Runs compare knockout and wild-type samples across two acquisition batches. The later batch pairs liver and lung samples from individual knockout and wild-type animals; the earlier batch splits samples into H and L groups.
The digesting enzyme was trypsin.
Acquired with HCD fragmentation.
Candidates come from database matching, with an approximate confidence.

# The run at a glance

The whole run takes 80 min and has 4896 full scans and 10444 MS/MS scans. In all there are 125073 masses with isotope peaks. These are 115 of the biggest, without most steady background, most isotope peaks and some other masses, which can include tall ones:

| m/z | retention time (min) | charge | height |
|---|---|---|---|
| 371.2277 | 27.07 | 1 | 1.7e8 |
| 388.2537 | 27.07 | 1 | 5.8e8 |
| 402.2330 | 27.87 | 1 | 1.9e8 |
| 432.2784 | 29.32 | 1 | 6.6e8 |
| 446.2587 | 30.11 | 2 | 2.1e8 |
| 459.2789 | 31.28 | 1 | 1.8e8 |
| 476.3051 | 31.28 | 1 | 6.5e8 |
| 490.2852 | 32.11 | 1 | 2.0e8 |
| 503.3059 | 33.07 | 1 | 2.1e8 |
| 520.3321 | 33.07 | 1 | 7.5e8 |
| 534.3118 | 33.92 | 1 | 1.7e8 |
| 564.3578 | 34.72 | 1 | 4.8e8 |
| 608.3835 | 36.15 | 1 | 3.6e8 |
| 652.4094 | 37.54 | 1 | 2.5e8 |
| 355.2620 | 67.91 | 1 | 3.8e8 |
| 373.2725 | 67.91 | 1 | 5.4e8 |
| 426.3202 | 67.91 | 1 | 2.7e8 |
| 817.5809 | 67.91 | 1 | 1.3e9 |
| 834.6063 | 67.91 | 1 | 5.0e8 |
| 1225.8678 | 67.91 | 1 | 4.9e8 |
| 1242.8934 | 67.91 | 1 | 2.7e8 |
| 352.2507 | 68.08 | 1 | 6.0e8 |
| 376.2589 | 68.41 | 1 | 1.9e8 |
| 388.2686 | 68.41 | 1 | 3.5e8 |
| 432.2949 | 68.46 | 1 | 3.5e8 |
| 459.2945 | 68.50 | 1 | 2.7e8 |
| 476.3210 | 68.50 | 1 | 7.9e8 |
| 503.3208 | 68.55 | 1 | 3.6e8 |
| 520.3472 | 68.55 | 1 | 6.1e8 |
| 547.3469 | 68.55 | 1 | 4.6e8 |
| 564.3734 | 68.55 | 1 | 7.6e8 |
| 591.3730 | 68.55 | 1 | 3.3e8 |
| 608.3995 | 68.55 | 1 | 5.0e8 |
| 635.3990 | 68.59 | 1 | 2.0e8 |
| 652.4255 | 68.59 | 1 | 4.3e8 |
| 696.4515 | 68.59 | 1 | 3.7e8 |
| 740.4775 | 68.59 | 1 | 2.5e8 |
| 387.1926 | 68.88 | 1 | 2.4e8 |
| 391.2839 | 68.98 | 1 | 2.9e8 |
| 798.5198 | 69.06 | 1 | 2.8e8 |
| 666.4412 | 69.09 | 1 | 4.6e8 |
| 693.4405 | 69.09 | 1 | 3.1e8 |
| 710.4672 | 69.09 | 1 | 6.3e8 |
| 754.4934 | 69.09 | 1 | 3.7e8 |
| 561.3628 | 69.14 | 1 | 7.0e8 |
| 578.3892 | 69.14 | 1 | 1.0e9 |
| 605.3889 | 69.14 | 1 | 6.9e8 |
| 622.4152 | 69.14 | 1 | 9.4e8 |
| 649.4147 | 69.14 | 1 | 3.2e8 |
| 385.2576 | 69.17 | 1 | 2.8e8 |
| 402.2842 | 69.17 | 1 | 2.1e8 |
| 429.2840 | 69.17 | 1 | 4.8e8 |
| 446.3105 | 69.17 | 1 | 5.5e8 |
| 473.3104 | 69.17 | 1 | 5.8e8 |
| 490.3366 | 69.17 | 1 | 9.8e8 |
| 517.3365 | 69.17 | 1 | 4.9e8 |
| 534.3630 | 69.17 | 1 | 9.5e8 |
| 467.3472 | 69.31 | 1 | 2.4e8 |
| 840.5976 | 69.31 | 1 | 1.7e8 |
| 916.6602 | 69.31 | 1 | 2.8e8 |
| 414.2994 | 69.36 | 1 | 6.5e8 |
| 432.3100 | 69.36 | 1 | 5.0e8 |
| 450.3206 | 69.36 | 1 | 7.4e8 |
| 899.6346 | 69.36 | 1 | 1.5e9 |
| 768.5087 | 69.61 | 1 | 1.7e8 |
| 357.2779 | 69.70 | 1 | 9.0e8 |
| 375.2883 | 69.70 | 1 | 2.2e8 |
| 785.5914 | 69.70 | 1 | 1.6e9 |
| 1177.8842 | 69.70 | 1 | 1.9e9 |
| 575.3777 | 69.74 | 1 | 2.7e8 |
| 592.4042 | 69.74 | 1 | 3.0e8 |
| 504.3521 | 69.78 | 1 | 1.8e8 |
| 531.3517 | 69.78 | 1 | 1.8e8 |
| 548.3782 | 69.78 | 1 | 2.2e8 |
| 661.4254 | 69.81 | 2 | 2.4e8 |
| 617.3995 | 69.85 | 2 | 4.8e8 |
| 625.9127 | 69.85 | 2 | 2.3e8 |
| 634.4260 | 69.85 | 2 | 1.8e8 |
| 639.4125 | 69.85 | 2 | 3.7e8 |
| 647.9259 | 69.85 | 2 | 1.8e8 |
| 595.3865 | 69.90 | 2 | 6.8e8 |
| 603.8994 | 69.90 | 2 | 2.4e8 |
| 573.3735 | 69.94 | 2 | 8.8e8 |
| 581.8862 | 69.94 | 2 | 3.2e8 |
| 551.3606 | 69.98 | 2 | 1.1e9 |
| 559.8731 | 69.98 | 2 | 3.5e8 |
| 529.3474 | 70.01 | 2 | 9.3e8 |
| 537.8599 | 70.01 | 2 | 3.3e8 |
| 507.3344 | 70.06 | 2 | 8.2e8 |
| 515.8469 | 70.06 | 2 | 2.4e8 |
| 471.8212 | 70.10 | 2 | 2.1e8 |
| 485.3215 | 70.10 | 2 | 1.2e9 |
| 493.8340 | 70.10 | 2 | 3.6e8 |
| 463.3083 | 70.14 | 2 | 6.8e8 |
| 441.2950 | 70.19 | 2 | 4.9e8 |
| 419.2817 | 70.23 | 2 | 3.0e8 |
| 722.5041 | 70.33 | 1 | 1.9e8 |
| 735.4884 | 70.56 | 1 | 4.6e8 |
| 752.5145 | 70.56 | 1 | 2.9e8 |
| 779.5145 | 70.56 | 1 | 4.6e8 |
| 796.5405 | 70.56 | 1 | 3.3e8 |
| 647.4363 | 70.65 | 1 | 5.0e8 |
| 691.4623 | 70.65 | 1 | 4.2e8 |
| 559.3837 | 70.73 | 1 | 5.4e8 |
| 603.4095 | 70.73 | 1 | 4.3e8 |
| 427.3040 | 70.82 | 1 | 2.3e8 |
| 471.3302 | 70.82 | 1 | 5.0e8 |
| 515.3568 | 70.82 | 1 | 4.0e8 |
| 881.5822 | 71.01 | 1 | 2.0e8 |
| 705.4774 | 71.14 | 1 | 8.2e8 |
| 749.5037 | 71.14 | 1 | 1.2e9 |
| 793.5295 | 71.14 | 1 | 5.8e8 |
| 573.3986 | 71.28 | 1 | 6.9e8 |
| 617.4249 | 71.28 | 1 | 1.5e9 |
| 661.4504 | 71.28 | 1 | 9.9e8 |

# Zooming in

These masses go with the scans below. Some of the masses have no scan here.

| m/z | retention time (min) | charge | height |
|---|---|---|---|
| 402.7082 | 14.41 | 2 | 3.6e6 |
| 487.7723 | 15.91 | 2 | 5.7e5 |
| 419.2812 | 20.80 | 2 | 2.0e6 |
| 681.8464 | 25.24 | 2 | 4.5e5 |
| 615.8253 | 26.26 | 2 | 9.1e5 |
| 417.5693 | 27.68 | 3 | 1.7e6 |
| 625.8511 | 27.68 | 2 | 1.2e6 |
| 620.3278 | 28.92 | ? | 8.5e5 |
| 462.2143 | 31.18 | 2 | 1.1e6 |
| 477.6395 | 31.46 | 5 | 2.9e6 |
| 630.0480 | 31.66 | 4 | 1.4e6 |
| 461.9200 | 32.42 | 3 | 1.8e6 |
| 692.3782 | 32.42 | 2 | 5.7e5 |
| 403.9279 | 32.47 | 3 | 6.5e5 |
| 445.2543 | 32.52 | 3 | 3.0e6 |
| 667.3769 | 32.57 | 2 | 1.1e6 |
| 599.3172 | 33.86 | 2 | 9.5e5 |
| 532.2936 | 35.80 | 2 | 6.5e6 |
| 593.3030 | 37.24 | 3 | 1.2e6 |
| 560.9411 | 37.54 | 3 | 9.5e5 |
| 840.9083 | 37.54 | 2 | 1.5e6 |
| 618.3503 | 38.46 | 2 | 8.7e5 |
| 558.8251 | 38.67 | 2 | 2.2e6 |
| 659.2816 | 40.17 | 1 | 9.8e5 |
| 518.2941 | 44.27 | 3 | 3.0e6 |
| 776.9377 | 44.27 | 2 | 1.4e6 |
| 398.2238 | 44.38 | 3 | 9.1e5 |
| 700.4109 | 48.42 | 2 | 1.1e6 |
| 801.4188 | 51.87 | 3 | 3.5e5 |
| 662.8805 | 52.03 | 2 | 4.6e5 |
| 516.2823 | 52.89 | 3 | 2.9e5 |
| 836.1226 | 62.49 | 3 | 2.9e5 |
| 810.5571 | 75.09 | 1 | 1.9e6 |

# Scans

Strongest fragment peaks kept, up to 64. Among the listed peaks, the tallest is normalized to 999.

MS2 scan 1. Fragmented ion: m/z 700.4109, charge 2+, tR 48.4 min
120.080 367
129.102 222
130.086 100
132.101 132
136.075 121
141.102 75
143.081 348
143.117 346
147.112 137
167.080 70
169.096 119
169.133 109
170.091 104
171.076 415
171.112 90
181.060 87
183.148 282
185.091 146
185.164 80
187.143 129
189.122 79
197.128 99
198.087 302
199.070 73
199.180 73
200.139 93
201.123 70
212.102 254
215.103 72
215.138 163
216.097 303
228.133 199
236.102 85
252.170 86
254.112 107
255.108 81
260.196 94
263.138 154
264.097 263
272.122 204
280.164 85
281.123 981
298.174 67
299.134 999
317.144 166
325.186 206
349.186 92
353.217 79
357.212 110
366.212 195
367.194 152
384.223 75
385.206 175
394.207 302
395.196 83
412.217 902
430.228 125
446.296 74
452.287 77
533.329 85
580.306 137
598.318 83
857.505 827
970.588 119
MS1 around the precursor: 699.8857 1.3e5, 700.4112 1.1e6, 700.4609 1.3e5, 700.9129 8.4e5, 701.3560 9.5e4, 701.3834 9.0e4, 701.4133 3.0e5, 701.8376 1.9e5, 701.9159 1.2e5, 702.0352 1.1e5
Top hit: (cam)-GTTLIPNLSSVLK, medium
Assignments: 129.102: y_1-H2O; 130.086: y_1-NH3; 147.112: y_1; 198.087: b_2-H2O; 216.097: b_2; 260.196: y_2; 299.134: b_3-H2O; 317.144: b_3; 325.186: IPN internal; 412.217: b_4-H2O; 430.228: b_4; 446.296: y_4; 533.329: y_5; 598.318: PNLSSV internal; 857.505: y_8; 970.588: y_9

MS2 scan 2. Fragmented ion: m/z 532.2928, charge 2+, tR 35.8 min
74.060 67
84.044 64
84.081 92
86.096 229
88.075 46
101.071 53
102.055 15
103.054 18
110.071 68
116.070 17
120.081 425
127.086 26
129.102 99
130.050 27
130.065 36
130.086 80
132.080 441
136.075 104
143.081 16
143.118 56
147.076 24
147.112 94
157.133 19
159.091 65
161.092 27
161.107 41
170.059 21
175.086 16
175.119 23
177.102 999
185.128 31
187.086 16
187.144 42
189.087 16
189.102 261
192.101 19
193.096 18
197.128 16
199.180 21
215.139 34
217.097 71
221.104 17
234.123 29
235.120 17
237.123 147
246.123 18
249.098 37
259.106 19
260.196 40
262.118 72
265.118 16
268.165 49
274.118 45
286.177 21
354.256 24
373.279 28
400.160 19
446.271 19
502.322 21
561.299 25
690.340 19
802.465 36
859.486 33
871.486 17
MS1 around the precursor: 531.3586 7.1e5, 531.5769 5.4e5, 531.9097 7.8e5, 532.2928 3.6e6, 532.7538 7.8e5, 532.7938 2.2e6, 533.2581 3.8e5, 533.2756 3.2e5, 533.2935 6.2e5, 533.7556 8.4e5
Top hit: (cam)-FGGGSVELLK, medium
Assignments: 84.044: immonium E-H2O; 84.081: immonium K-NH3; 86.096: immonium L/I; 102.055: immonium E; 120.081: immonium F; 129.102: y_1-H2O; 130.086: y_1-NH3; 147.112: y_1; 177.102: a_1; 234.123: a_2; 260.196: y_2; 262.118: b_2; 373.279: y_3; 502.322: y_4; 802.465: y_8; 859.486: y_9

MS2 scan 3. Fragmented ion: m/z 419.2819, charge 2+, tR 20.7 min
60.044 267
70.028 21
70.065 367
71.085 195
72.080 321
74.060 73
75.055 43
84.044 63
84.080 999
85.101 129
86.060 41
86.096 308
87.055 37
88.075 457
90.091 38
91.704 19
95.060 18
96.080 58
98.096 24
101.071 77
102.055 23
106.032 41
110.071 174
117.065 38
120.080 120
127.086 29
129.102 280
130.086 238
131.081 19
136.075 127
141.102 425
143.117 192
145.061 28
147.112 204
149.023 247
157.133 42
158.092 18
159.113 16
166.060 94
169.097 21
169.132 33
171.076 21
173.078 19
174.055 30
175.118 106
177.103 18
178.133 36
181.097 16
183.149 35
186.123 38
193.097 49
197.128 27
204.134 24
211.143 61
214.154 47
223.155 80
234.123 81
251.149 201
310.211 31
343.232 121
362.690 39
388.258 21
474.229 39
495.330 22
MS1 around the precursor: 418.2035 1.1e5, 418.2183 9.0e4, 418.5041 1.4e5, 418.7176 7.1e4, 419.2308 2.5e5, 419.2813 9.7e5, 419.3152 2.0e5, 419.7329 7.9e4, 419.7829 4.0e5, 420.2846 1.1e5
Top hit: unidentified

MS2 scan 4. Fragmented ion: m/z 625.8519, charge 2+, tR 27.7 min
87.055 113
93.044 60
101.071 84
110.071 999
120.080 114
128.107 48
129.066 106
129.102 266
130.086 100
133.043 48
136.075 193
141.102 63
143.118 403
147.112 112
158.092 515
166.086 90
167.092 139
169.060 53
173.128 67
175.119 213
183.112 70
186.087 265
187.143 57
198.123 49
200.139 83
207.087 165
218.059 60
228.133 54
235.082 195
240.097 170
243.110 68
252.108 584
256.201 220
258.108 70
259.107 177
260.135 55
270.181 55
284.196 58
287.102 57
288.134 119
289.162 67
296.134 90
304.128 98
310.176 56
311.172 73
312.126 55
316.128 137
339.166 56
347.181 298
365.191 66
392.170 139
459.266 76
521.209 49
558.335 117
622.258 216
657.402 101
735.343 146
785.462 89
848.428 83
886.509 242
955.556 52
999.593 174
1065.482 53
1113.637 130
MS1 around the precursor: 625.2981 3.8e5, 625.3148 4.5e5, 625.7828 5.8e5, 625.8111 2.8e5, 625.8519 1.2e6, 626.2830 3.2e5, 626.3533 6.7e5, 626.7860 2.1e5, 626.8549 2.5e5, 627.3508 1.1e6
Top hit: HNITQVVAVGGR, high
Assignments: 87.055: immonium N; 101.071: immonium Q; 110.071: immonium H; 158.092: y_1-NH3; 175.119: y_1; 200.139: NI-CO internal; 228.133: NI internal; 235.082: b_2-NH3; 252.108: b_2; 270.181: VVA internal; 289.162: y_3; 365.191: b_3; 459.266: y_5; 558.335: y_6; 657.402: y_7; 785.462: y_8; 886.509: y_9; 999.593: y_10; 1113.637: y_11

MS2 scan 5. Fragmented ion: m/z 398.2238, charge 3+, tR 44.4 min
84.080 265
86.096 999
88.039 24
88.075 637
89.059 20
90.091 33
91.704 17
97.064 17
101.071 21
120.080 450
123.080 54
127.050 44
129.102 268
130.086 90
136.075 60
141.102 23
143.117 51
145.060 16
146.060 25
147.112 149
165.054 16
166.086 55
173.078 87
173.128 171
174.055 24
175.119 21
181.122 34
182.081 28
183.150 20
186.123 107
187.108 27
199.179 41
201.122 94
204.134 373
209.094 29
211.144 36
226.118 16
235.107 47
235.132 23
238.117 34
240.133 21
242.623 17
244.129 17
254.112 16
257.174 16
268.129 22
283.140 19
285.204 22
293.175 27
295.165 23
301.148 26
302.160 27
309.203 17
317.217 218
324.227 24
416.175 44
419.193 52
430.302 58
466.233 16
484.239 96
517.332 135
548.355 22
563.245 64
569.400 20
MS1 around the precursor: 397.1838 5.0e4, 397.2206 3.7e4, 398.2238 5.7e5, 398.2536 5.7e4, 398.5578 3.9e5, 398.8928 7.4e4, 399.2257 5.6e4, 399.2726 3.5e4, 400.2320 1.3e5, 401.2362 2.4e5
Top hit: (cam)-DKDFLSLIGK, medium
Assignments: 84.080: immonium K-NH3; 86.096: immonium L/I; 88.039: immonium D; 120.080: immonium F; 129.102: y_1-H2O; 130.086: y_1-NH3; 145.060: a_1; 147.112: y_1; 173.128: LS-CO internal; 186.123: y_2-H2O; 187.108: y_2-NH3; 201.122: LS internal; 204.134: y_2; 244.129: KD internal; 283.140: b_2-H2O; 301.148: b_2; 317.217: y_3; 416.175: b_3; 430.302: y_4; 517.332: y_5; 563.245: b_4

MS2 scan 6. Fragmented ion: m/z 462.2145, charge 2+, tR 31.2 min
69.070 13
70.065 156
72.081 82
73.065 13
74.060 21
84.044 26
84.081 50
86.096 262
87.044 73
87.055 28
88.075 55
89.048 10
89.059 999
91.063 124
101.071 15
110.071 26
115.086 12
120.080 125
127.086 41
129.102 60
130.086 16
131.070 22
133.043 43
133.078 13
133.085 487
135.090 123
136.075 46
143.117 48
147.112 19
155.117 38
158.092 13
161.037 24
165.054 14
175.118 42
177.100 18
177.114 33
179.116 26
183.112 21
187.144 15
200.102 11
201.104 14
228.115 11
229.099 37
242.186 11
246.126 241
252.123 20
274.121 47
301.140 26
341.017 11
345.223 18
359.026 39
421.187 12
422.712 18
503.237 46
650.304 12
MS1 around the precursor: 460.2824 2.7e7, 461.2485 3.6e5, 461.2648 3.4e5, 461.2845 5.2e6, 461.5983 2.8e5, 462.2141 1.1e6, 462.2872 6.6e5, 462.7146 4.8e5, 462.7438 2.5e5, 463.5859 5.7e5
Top hit: not identified

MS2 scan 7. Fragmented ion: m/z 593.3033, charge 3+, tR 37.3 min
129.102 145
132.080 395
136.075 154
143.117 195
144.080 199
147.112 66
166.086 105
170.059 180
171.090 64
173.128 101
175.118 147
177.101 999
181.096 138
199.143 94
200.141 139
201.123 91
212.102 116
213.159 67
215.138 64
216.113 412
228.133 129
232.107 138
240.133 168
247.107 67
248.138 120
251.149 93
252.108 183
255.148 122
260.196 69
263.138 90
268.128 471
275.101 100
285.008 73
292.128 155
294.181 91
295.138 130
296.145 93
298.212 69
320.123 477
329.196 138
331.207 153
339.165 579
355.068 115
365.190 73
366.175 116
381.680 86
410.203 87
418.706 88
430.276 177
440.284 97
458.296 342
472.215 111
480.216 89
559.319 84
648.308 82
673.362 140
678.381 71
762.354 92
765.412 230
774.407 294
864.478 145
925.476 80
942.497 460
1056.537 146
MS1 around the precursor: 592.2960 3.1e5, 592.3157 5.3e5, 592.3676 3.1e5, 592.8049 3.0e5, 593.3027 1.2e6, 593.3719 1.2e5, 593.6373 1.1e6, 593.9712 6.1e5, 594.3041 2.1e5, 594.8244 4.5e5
Top hit: (cam)-WIDIHNPATNEVVGR, medium
Assignments: 175.118: y_1; 216.113: a_1; 329.196: a_2; 331.207: y_3; 365.190: IHN internal; 366.175: DIH internal; 418.706: b_6 2+; 430.276: y_4; 472.215: b_3; 480.216: DIHN internal; 559.319: y_5; 673.362: y_6; 774.407: y_7; 925.476: y_9-NH3; 942.497: y_9; 1056.537: y_10

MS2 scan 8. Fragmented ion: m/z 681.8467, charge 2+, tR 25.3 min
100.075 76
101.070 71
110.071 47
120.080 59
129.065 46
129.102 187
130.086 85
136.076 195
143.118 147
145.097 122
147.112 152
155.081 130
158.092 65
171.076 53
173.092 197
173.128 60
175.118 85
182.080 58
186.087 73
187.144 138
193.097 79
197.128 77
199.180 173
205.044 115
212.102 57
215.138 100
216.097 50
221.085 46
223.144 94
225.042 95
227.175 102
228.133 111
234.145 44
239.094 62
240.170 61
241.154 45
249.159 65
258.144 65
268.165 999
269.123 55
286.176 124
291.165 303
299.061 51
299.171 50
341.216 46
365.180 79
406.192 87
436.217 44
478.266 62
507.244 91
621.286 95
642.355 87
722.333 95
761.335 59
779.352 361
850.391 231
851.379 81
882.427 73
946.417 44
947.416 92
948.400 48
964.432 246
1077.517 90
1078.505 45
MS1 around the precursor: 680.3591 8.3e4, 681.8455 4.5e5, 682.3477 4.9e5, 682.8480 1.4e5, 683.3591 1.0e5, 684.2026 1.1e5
Top hit: ATILNAGTNTDGSK, high
Assignments: 101.070: AG-CO internal; 129.065: AG internal; 129.102: y_1-H2O; 130.086: y_1-NH3; 145.097: a_2; 147.112: y_1; 155.081: b_2-H2O; 158.092: NA-CO internal; 173.092: b_2; 186.087: NA internal; 187.144: TI-CO internal; 197.128: TI-H2O internal; 199.180: IL-CO internal; 215.138: TI internal; 216.097: TN internal; 227.175: IL internal; 228.133: LN internal; 234.145: y_2; 268.165: b_3-H2O; 286.176: b_3; 291.165: y_3; 299.171: LNA internal; 341.216: ILN internal; 406.192: y_4; 507.244: y_5; 621.286: y_6; 722.333: y_7; 761.335: y_8-H2O; 779.352: y_8; 850.391: y_9; 946.417: y_10-H2O; 947.416: y_10-NH3; 964.432: y_10; 1077.517: y_11

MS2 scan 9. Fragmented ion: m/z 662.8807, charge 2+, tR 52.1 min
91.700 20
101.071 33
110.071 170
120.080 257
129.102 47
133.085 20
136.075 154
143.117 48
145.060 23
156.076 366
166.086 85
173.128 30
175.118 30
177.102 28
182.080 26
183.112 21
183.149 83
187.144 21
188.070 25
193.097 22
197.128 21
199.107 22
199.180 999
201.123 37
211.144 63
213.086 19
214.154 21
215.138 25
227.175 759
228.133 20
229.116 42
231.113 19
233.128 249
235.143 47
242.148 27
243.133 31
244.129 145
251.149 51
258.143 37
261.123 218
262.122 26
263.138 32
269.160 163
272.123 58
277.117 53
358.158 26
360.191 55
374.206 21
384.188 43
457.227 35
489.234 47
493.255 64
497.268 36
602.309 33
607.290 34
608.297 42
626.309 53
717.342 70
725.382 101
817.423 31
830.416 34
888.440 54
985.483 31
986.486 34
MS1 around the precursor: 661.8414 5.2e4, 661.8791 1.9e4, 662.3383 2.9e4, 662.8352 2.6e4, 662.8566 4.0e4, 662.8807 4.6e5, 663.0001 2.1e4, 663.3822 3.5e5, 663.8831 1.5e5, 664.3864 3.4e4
Top hit: LILPYVELDLH, high
Assignments: 110.071: immonium H; 136.075: immonium Y; 156.076: y_1; 183.149: LP-CO internal; 199.180: a_2; 201.123: VE-CO internal; 211.144: LP internal; 215.138: EL-CO internal; 227.175: b_2; 229.116: VE internal; 233.128: PY-CO internal; 235.143: YV-CO internal; 243.133: EL internal; 251.149: y_2-H2O; 261.123: PY internal; 263.138: YV internal; 269.160: y_2; 358.158: ELD internal; 360.191: PYV internal; 374.206: LPY internal; 384.188: y_3; 457.227: VELD internal; 489.234: PYVE internal; 493.255: y_8 2+; 497.268: y_4; 608.297: y_5-H2O; 626.309: y_5; 717.342: PYVELD internal; 725.382: y_6; 888.440: y_7; 985.483: y_8; 986.486: y_8 M+1

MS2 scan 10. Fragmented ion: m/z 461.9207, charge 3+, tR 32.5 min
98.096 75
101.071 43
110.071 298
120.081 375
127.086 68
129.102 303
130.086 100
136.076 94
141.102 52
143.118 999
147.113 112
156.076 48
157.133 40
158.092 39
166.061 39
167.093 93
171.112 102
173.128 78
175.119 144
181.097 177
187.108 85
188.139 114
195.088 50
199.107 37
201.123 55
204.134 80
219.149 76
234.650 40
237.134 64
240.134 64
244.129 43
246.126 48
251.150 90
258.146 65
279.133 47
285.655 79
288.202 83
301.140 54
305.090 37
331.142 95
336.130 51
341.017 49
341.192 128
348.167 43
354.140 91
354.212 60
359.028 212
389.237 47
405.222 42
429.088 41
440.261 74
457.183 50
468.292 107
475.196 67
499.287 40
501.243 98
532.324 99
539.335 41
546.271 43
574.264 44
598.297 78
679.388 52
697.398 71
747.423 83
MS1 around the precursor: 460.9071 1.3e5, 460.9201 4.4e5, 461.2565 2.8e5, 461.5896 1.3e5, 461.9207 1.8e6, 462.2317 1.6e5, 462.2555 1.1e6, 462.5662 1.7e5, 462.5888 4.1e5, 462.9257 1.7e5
Top hit: (cam)-LC(cam)SGVLGTVVHGK, fairly high
Assignments: 110.071: immonium H; 129.102: y_1-H2O; 130.086: y_1-NH3; 143.118: a_1; 147.113: y_1; 171.112: b_1; 187.108: y_2-NH3; 204.134: y_2; 240.134: GTV-H2O internal; 244.129: SGV internal; 258.146: GTV internal; 305.090: C(cam)SG internal; 331.142: b_2; 341.192: y_3; 440.261: y_4; 457.183: b_4-H2O; 475.196: b_4; 539.335: y_5; 546.271: a_5; 574.264: b_5; 679.388: y_7-H2O; 697.398: y_7

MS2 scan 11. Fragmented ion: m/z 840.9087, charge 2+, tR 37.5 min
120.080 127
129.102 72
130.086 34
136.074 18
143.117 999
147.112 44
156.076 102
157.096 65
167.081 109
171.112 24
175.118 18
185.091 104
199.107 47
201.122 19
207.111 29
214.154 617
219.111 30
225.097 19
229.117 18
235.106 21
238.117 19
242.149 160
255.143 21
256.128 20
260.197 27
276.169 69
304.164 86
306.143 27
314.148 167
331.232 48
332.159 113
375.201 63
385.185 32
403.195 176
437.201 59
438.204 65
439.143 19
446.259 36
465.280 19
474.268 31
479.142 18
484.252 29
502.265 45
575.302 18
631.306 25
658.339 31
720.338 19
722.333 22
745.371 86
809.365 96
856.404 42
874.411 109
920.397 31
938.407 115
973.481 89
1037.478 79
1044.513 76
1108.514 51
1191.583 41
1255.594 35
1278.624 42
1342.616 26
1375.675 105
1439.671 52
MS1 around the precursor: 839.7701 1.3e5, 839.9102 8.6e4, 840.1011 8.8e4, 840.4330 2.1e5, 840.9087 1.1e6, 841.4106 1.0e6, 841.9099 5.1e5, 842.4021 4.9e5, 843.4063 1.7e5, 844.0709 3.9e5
Top hit: (cam)-IAPSFAVESM(ox)EDALK, fairly high
Assignments: 120.080: immonium F; 129.102: y_1-H2O; 130.086: y_1-NH3; 143.117: a_1; 147.112: y_1; 157.096: PS-CO internal; 167.081: PS-H2O internal; 171.112: b_1; 185.091: PS internal; 201.122: VE-CO internal; 207.111: SF-CO internal; 214.154: a_2; 219.111: FA internal; 229.117: VE internal; 235.106: SF internal; 238.117: APS-H2O internal; 242.149: b_2; 256.128: APS internal; 260.197: y_2; 306.143: SFA internal; 314.148: PSF-H2O internal; 331.232: y_3; 332.159: PSF internal; 403.195: APSF internal; 446.259: y_4; 479.142: SM(ox)ED internal; 502.265: PSFAV internal; 575.302: y_5; 631.306: PSFAVE internal; 658.339: y_6-CH4SO; 720.338: y_13 2+; 722.333: y_6; 745.371: y_7-CH4SO; 809.365: y_7; 874.411: y_8-CH4SO; 920.397: y_8-H2O; 938.407: y_8; 973.481: y_9-CH4SO; 1037.478: y_9; 1044.513: y_10-CH4SO; 1108.514: y_10; 1191.583: y_11-CH4SO; 1255.594: y_11; 1278.624: y_12-CH4SO; 1342.616: y_12; 1375.675: y_13-CH4SO; 1439.671: y_13

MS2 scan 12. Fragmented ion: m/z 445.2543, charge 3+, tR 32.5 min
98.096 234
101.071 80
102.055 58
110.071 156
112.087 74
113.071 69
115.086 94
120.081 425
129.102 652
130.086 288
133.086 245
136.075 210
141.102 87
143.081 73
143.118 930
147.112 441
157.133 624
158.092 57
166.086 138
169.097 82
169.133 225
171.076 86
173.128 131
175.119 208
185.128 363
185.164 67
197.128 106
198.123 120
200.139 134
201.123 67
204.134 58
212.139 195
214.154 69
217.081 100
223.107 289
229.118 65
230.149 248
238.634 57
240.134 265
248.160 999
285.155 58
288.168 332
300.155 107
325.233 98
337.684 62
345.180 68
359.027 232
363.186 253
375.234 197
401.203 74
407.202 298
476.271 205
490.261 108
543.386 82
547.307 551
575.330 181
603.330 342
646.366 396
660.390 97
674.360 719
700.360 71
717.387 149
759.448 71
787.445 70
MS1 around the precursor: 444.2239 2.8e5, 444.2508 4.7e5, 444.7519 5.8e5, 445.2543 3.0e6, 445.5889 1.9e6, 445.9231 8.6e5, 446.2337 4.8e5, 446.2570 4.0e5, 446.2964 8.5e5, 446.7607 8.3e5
Top hit: SYRPVAIALDTK, high
Assignments: 112.087: immonium R-NH3; 129.102: y_1-H2O; 130.086: y_1-NH3; 136.075: immonium Y; 147.112: y_1; 223.107: a_2; 230.149: y_2-H2O; 248.160: y_2; 300.155: ALD internal; 337.684: b_6 2+; 345.180: y_3-H2O; 363.186: y_3; 401.203: ALDT internal; 407.202: b_3; 476.271: y_4; 547.307: y_5; 575.330: a_5; 603.330: b_5; 646.366: a_6; 660.390: y_6; 674.360: b_6; 759.448: a_7; 787.445: b_7

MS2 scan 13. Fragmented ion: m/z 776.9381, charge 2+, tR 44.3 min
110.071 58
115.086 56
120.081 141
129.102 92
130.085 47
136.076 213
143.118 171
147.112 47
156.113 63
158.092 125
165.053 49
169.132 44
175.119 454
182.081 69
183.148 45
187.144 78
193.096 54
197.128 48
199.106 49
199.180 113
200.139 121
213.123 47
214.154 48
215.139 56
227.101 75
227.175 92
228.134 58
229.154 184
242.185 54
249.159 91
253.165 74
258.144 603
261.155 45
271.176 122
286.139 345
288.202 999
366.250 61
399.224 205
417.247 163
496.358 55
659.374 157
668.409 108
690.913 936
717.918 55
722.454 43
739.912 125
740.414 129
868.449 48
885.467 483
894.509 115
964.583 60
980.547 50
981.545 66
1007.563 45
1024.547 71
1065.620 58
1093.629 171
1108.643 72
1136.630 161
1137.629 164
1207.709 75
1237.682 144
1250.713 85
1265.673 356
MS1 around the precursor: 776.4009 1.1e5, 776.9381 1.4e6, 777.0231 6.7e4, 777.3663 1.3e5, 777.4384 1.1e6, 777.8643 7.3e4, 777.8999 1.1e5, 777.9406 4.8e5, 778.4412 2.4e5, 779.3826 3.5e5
Top hit: (cam)-DILLRPELEELR, fairly high
Assignments: 158.092: y_1-NH3; 175.119: y_1; 199.106: PE-CO internal; 199.180: IL-CO internal; 227.101: PE internal; 227.175: IL internal; 258.144: a_2; 271.176: y_2-NH3; 286.139: b_2; 288.202: y_2; 399.224: b_3; 417.247: y_3; 496.358: ILLR internal; 659.374: y_5; 668.409: b_5; 690.913: y_11 2+; 885.467: y_7; 894.509: b_7; 1024.547: y_8-NH3; 1136.630: b_9; 1137.629: y_9-NH3; 1237.682: a_10; 1250.713: y_10-NH3; 1265.673: b_10

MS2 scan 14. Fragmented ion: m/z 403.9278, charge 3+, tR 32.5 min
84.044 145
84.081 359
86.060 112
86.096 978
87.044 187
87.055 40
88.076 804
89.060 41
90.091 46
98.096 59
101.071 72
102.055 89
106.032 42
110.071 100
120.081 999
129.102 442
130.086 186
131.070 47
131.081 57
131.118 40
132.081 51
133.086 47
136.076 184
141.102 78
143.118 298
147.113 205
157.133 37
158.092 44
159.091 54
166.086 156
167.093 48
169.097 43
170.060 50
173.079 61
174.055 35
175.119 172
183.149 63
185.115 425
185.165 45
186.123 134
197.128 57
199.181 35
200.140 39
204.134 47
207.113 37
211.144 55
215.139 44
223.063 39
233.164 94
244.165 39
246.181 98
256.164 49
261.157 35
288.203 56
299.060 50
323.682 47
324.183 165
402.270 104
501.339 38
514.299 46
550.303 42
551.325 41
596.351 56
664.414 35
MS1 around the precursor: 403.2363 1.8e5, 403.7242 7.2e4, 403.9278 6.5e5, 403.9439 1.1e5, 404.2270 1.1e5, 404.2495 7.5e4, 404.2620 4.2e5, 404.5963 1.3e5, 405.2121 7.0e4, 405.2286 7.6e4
Top hit: unassigned

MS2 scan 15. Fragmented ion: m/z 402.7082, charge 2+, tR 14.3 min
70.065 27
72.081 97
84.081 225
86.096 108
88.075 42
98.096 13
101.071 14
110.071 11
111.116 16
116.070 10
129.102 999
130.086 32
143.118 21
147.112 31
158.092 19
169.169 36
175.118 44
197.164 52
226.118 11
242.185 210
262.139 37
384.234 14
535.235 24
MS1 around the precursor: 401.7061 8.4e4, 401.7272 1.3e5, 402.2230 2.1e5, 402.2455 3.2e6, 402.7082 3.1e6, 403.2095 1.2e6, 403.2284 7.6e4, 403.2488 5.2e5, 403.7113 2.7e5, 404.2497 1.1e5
Top hit: (cam)-VLSGEDK, low
Assignments: 72.081: immonium V; 84.081: immonium K-NH3; 86.096: immonium L/I; 129.102: a_1; 130.086: y_1-NH3; 147.112: y_1; 242.185: a_2; 262.139: y_2; 535.235: y_5

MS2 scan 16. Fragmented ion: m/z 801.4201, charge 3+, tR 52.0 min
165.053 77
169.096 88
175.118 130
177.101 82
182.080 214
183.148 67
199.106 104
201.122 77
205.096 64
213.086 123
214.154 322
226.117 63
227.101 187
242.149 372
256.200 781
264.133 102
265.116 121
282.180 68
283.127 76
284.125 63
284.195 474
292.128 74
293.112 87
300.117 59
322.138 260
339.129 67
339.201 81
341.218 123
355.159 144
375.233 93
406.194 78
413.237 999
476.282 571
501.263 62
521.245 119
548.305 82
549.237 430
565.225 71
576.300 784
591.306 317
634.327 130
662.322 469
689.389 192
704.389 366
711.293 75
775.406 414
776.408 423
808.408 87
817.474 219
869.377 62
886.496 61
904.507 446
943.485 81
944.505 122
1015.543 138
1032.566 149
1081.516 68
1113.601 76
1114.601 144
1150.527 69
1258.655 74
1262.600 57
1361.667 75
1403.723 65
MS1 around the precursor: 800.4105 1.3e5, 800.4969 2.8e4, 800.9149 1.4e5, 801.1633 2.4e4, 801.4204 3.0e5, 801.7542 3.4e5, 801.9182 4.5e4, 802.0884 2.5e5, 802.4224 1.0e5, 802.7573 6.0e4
Top hit: (cam)-IIEYLVPDSGPEQSLLDTSLR, medium
Assignments: 175.118: y_1; 199.106: PE-CO internal; 201.122: SL internal; 213.086: PD internal; 227.101: PE internal; 256.200: a_2; 265.116: EY-CO internal; 284.125: GPE internal; 284.195: b_2; 293.112: EY internal; 300.117: PDS internal; 355.159: PEQ internal; 375.233: y_3; 406.194: IEY internal; 413.237: b_3; 476.282: y_4; 548.305: a_4; 576.300: b_4; 591.306: y_5; 689.389: b_5; 704.389: y_6; 817.474: y_7; 886.496: y_8-H2O; 904.507: y_8; 1015.543: y_9-NH3; 1032.566: y_9; 1258.655: y_11

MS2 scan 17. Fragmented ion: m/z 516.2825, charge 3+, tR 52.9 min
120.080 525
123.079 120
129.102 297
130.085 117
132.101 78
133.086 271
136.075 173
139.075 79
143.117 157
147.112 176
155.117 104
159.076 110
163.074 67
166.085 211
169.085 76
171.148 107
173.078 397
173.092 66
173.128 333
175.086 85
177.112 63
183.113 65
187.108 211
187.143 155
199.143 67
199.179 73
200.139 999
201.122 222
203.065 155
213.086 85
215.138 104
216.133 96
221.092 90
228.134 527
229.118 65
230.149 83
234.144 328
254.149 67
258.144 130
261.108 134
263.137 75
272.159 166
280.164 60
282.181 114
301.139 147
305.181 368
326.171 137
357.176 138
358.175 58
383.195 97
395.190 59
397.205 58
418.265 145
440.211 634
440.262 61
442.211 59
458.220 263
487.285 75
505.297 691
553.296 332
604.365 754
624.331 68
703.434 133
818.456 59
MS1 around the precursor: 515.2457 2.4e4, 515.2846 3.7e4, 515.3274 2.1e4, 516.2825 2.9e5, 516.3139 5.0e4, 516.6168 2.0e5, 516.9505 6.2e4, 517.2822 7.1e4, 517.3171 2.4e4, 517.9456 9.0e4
Top hit: (cam)-GLETIASDVVSLASK, medium
Assignments: 129.102: y_1-H2O; 130.085: y_1-NH3; 147.112: y_1; 159.076: AS internal; 171.148: VV-CO internal; 187.108: VS internal; 187.143: TI-CO internal; 199.143: VV internal; 200.139: a_2; 201.122: y_4-NH3 2+; 203.065: SD internal; 215.138: TI internal; 216.133: y_2-H2O; 228.134: b_2; 234.144: y_2; 254.149: IAS-H2O internal; 272.159: IAS internal; 305.181: y_3; 357.176: b_3; 418.265: y_4; 440.211: b_4-H2O; 458.220: b_4; 487.285: y_5-H2O; 505.297: y_5; 553.296: b_5-H2O; 604.365: y_6; 624.331: b_6-H2O; 703.434: y_7; 818.456: y_8

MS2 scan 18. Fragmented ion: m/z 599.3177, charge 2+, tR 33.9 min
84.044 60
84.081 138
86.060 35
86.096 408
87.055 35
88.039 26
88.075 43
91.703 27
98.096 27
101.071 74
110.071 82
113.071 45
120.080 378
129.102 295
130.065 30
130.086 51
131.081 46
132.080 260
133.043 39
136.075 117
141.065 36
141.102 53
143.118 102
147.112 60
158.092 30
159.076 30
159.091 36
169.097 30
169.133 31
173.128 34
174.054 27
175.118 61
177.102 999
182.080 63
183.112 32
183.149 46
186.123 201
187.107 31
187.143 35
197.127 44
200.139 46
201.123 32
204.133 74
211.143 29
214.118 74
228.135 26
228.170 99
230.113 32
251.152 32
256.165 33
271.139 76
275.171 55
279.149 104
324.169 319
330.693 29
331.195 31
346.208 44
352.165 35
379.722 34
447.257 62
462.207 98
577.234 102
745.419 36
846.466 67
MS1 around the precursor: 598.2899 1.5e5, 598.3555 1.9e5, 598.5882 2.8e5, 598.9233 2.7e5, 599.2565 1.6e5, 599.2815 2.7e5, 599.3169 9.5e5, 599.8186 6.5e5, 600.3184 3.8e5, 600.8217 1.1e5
Top hit: (cam)-FFTGQITAAGK, medium
Assignments: 84.044: immonium Q-NH3; 84.081: immonium K-NH3; 86.096: immonium L/I; 101.071: immonium Q; 120.080: immonium F; 129.102: y_1-H2O; 130.086: y_1-NH3; 131.081: TG-CO internal; 141.065: TG-H2O internal; 147.112: y_1; 159.076: TG internal; 177.102: a_1; 186.123: y_2-H2O; 187.107: y_2-NH3; 204.133: y_2; 275.171: y_3; 324.169: a_2; 346.208: y_4; 352.165: b_2; 447.257: y_5; 745.419: y_8; 846.466: y_9

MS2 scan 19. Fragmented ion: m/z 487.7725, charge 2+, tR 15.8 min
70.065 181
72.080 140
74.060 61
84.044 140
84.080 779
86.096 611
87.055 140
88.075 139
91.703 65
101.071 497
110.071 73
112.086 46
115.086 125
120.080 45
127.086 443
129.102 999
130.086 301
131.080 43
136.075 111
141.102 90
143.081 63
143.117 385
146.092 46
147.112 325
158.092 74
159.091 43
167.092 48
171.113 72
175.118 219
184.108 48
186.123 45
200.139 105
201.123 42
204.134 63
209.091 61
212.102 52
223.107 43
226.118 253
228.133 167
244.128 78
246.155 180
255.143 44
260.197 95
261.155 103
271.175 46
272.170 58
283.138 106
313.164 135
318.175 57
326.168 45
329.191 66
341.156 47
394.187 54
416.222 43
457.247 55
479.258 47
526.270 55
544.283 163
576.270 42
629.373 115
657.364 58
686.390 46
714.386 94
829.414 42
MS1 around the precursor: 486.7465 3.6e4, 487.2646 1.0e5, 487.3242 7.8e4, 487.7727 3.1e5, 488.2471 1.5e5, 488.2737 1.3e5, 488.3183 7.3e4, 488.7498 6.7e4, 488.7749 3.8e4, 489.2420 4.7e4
Top hit: (cam)-RGSVSLGNK, low
Assignments: 72.080: immonium V; 84.080: immonium K-NH3; 86.096: immonium L/I; 87.055: immonium N; 112.086: immonium R-NH3; 129.102: y_1-H2O; 130.086: y_1-NH3; 147.112: y_1; 244.128: y_2-NH3; 261.155: y_2; 318.175: y_3; 329.191: b_6 2+; 341.156: b_3-NH3; 457.247: b_4; 479.258: precursor-NH3 2+; 526.270: b_5-H2O; 544.283: b_5; 629.373: a_6; 657.364: b_6; 686.390: y_7-H2O; 714.386: b_7

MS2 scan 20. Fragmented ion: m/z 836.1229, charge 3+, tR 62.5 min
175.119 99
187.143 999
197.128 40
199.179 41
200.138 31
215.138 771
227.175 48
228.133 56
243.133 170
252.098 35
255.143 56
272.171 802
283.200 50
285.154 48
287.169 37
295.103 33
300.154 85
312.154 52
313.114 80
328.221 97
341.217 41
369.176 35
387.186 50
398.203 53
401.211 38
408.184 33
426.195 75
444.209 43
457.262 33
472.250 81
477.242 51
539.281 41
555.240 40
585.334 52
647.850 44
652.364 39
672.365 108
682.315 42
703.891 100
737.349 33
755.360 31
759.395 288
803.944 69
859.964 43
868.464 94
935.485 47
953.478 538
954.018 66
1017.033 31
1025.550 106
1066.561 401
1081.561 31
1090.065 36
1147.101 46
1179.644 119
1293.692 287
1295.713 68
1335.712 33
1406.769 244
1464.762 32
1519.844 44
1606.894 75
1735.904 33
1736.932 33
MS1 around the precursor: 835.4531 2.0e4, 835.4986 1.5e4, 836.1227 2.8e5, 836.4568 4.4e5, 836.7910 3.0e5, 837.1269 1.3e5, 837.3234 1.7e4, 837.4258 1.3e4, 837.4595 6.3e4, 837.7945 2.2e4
Top hit: TLLEGSGLESIINIIH(cam)SSLAEPR, fairly high
Assignments: 175.119: y_1; 187.143: a_2; 197.128: b_2-H2O; 199.179: LL-CO internal; 200.138: IN-CO internal; 215.138: b_2; 227.175: LL internal; 228.133: IN internal; 243.133: LE internal; 255.143: y_2-NH3; 272.171: y_2; 300.154: LEG internal; 328.221: b_3; 341.217: IIN internal; 387.186: LEGS internal; 401.211: y_3; 457.262: b_4; 472.250: y_4; 477.242: y_8 2+; 585.334: y_5; 672.365: y_6; 703.891: y_12 2+; 759.395: y_7; 803.944: y_14 2+; 859.964: y_15-NH3 2+; 868.464: y_15 2+; 953.478: y_8; 1017.033: y_19-NH3 2+; 1025.550: y_19 2+; 1066.561: y_9; 1081.561: y_20-NH3 2+; 1090.065: y_20 2+; 1179.644: y_10; 1293.692: y_11; 1406.769: y_12; 1519.844: y_13; 1606.894: y_14; 1735.904: y_15

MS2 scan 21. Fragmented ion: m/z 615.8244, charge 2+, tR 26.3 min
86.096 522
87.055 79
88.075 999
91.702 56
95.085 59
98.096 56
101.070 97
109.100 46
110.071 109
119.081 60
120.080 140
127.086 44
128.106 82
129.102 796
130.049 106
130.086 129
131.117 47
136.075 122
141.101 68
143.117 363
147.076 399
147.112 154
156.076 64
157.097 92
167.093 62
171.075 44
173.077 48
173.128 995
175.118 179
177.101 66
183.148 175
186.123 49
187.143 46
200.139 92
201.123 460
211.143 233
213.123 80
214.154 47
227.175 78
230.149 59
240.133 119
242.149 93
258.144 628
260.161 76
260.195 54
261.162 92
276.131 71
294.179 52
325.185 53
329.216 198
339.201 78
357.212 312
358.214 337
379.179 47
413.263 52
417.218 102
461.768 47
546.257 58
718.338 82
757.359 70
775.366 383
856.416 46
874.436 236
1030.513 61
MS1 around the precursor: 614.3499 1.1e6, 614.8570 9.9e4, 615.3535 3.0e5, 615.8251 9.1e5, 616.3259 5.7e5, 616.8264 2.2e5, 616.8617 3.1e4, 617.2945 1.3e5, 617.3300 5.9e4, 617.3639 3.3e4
Top hit: SIGVVGTAEQNR, high
Assignments: 86.096: immonium L/I; 87.055: immonium N; 101.070: immonium Q; 129.102: GV-CO internal; 157.097: GV internal; 173.128: a_2; 175.118: y_1; 201.123: b_2; 230.149: a_3; 240.133: b_3-H2O; 258.144: b_3; 329.216: a_4; 339.201: b_4-H2O; 357.212: b_4; 379.179: y_7-H2O 2+; 417.218: y_3; 546.257: y_4; 718.338: y_6; 757.359: y_7-H2O; 775.366: y_7; 856.416: y_8-H2O; 874.436: y_8

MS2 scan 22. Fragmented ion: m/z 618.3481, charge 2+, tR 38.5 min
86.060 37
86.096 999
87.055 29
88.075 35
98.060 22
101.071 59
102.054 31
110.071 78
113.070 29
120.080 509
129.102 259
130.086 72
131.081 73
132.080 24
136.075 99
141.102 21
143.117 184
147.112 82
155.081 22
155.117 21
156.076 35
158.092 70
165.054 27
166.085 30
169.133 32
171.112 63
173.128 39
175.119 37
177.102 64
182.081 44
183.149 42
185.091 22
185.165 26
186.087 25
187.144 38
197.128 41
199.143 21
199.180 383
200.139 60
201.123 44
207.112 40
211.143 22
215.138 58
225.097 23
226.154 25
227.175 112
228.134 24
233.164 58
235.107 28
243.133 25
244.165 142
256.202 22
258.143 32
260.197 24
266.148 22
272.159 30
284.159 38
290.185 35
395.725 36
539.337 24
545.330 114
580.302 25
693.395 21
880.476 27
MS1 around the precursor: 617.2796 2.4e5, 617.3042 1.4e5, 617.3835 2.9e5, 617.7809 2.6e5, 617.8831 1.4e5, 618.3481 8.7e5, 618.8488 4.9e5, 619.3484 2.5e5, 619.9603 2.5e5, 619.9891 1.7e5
Top hit: LLETSFPSTLK, low
Assignments: 86.096: immonium L/I; 102.054: immonium E; 120.080: immonium F; 129.102: y_1-H2O; 130.086: y_1-NH3; 147.112: y_1; 185.091: PS internal; 187.144: TL-CO internal; 197.128: TL-H2O internal; 199.180: a_2; 207.112: SF-CO internal; 215.138: TL internal; 227.175: b_2; 235.107: SF internal; 243.133: LE internal; 260.197: y_2; 545.330: y_5; 880.476: y_8

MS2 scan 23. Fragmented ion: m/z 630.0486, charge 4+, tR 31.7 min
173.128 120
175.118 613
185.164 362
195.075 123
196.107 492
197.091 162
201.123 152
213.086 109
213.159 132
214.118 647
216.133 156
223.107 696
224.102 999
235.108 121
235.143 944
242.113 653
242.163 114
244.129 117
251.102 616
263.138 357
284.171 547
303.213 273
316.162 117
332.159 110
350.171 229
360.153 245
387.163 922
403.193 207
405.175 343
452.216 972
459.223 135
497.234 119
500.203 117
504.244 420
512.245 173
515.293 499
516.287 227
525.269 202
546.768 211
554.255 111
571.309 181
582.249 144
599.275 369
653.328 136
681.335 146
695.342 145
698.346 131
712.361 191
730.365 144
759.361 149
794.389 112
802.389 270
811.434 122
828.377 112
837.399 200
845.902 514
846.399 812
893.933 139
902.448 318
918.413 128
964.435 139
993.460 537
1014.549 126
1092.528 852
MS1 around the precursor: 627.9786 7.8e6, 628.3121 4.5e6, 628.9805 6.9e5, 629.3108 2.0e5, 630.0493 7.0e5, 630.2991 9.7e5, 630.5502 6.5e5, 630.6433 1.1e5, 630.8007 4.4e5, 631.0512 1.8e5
Top hit: none found

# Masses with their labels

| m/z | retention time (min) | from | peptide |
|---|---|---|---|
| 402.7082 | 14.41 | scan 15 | (cam)-VLSGEDK (uncertain) |
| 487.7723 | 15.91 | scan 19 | (cam)-RGSVSLGNK (uncertain) |
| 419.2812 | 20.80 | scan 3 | not assigned |
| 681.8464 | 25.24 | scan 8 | ATILNAGTNTDGSK |
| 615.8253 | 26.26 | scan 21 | SIGVVGTAEQNR |
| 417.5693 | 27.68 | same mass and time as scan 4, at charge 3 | HNITQVVAVGGR |
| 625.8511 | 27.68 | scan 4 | HNITQVVAVGGR |
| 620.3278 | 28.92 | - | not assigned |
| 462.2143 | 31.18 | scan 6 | not assigned |
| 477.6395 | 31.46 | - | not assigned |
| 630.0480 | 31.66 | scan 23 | not assigned |
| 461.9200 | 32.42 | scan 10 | (cam)-LC(cam)SGVLGTVVHGK |
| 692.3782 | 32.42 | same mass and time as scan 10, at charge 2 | (cam)-LC(cam)SGVLGTVVHGK |
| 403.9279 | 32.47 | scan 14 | not assigned |
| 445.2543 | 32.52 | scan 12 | SYRPVAIALDTK |
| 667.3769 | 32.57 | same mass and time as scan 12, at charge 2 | SYRPVAIALDTK |
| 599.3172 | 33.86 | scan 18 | (cam)-FFTGQITAAGK (uncertain) |
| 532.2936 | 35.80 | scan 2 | (cam)-FGGGSVELLK (uncertain) |
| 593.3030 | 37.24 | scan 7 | (cam)-WIDIHNPATNEVVGR (uncertain) |
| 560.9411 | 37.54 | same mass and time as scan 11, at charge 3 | (cam)-IAPSFAVESM(ox)EDALK |
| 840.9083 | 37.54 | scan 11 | (cam)-IAPSFAVESM(ox)EDALK |
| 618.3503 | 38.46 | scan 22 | LLETSFPSTLK (only a guess) |
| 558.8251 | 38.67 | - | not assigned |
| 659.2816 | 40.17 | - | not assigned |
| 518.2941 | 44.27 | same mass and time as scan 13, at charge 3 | (cam)-DILLRPELEELR |
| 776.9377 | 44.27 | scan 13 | (cam)-DILLRPELEELR |
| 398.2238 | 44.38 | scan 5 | (cam)-DKDFLSLIGK (uncertain) |
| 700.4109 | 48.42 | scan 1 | (cam)-GTTLIPNLSSVLK (uncertain) |
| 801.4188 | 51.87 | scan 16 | (cam)-IIEYLVPDSGPEQSLLDTSLR (uncertain) |
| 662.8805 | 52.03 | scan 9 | LILPYVELDLH |
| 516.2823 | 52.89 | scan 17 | (cam)-GLETIASDVVSLASK (uncertain) |
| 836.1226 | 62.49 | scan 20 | TLLEGSGLESIINIIH(cam)SSLAEPR |
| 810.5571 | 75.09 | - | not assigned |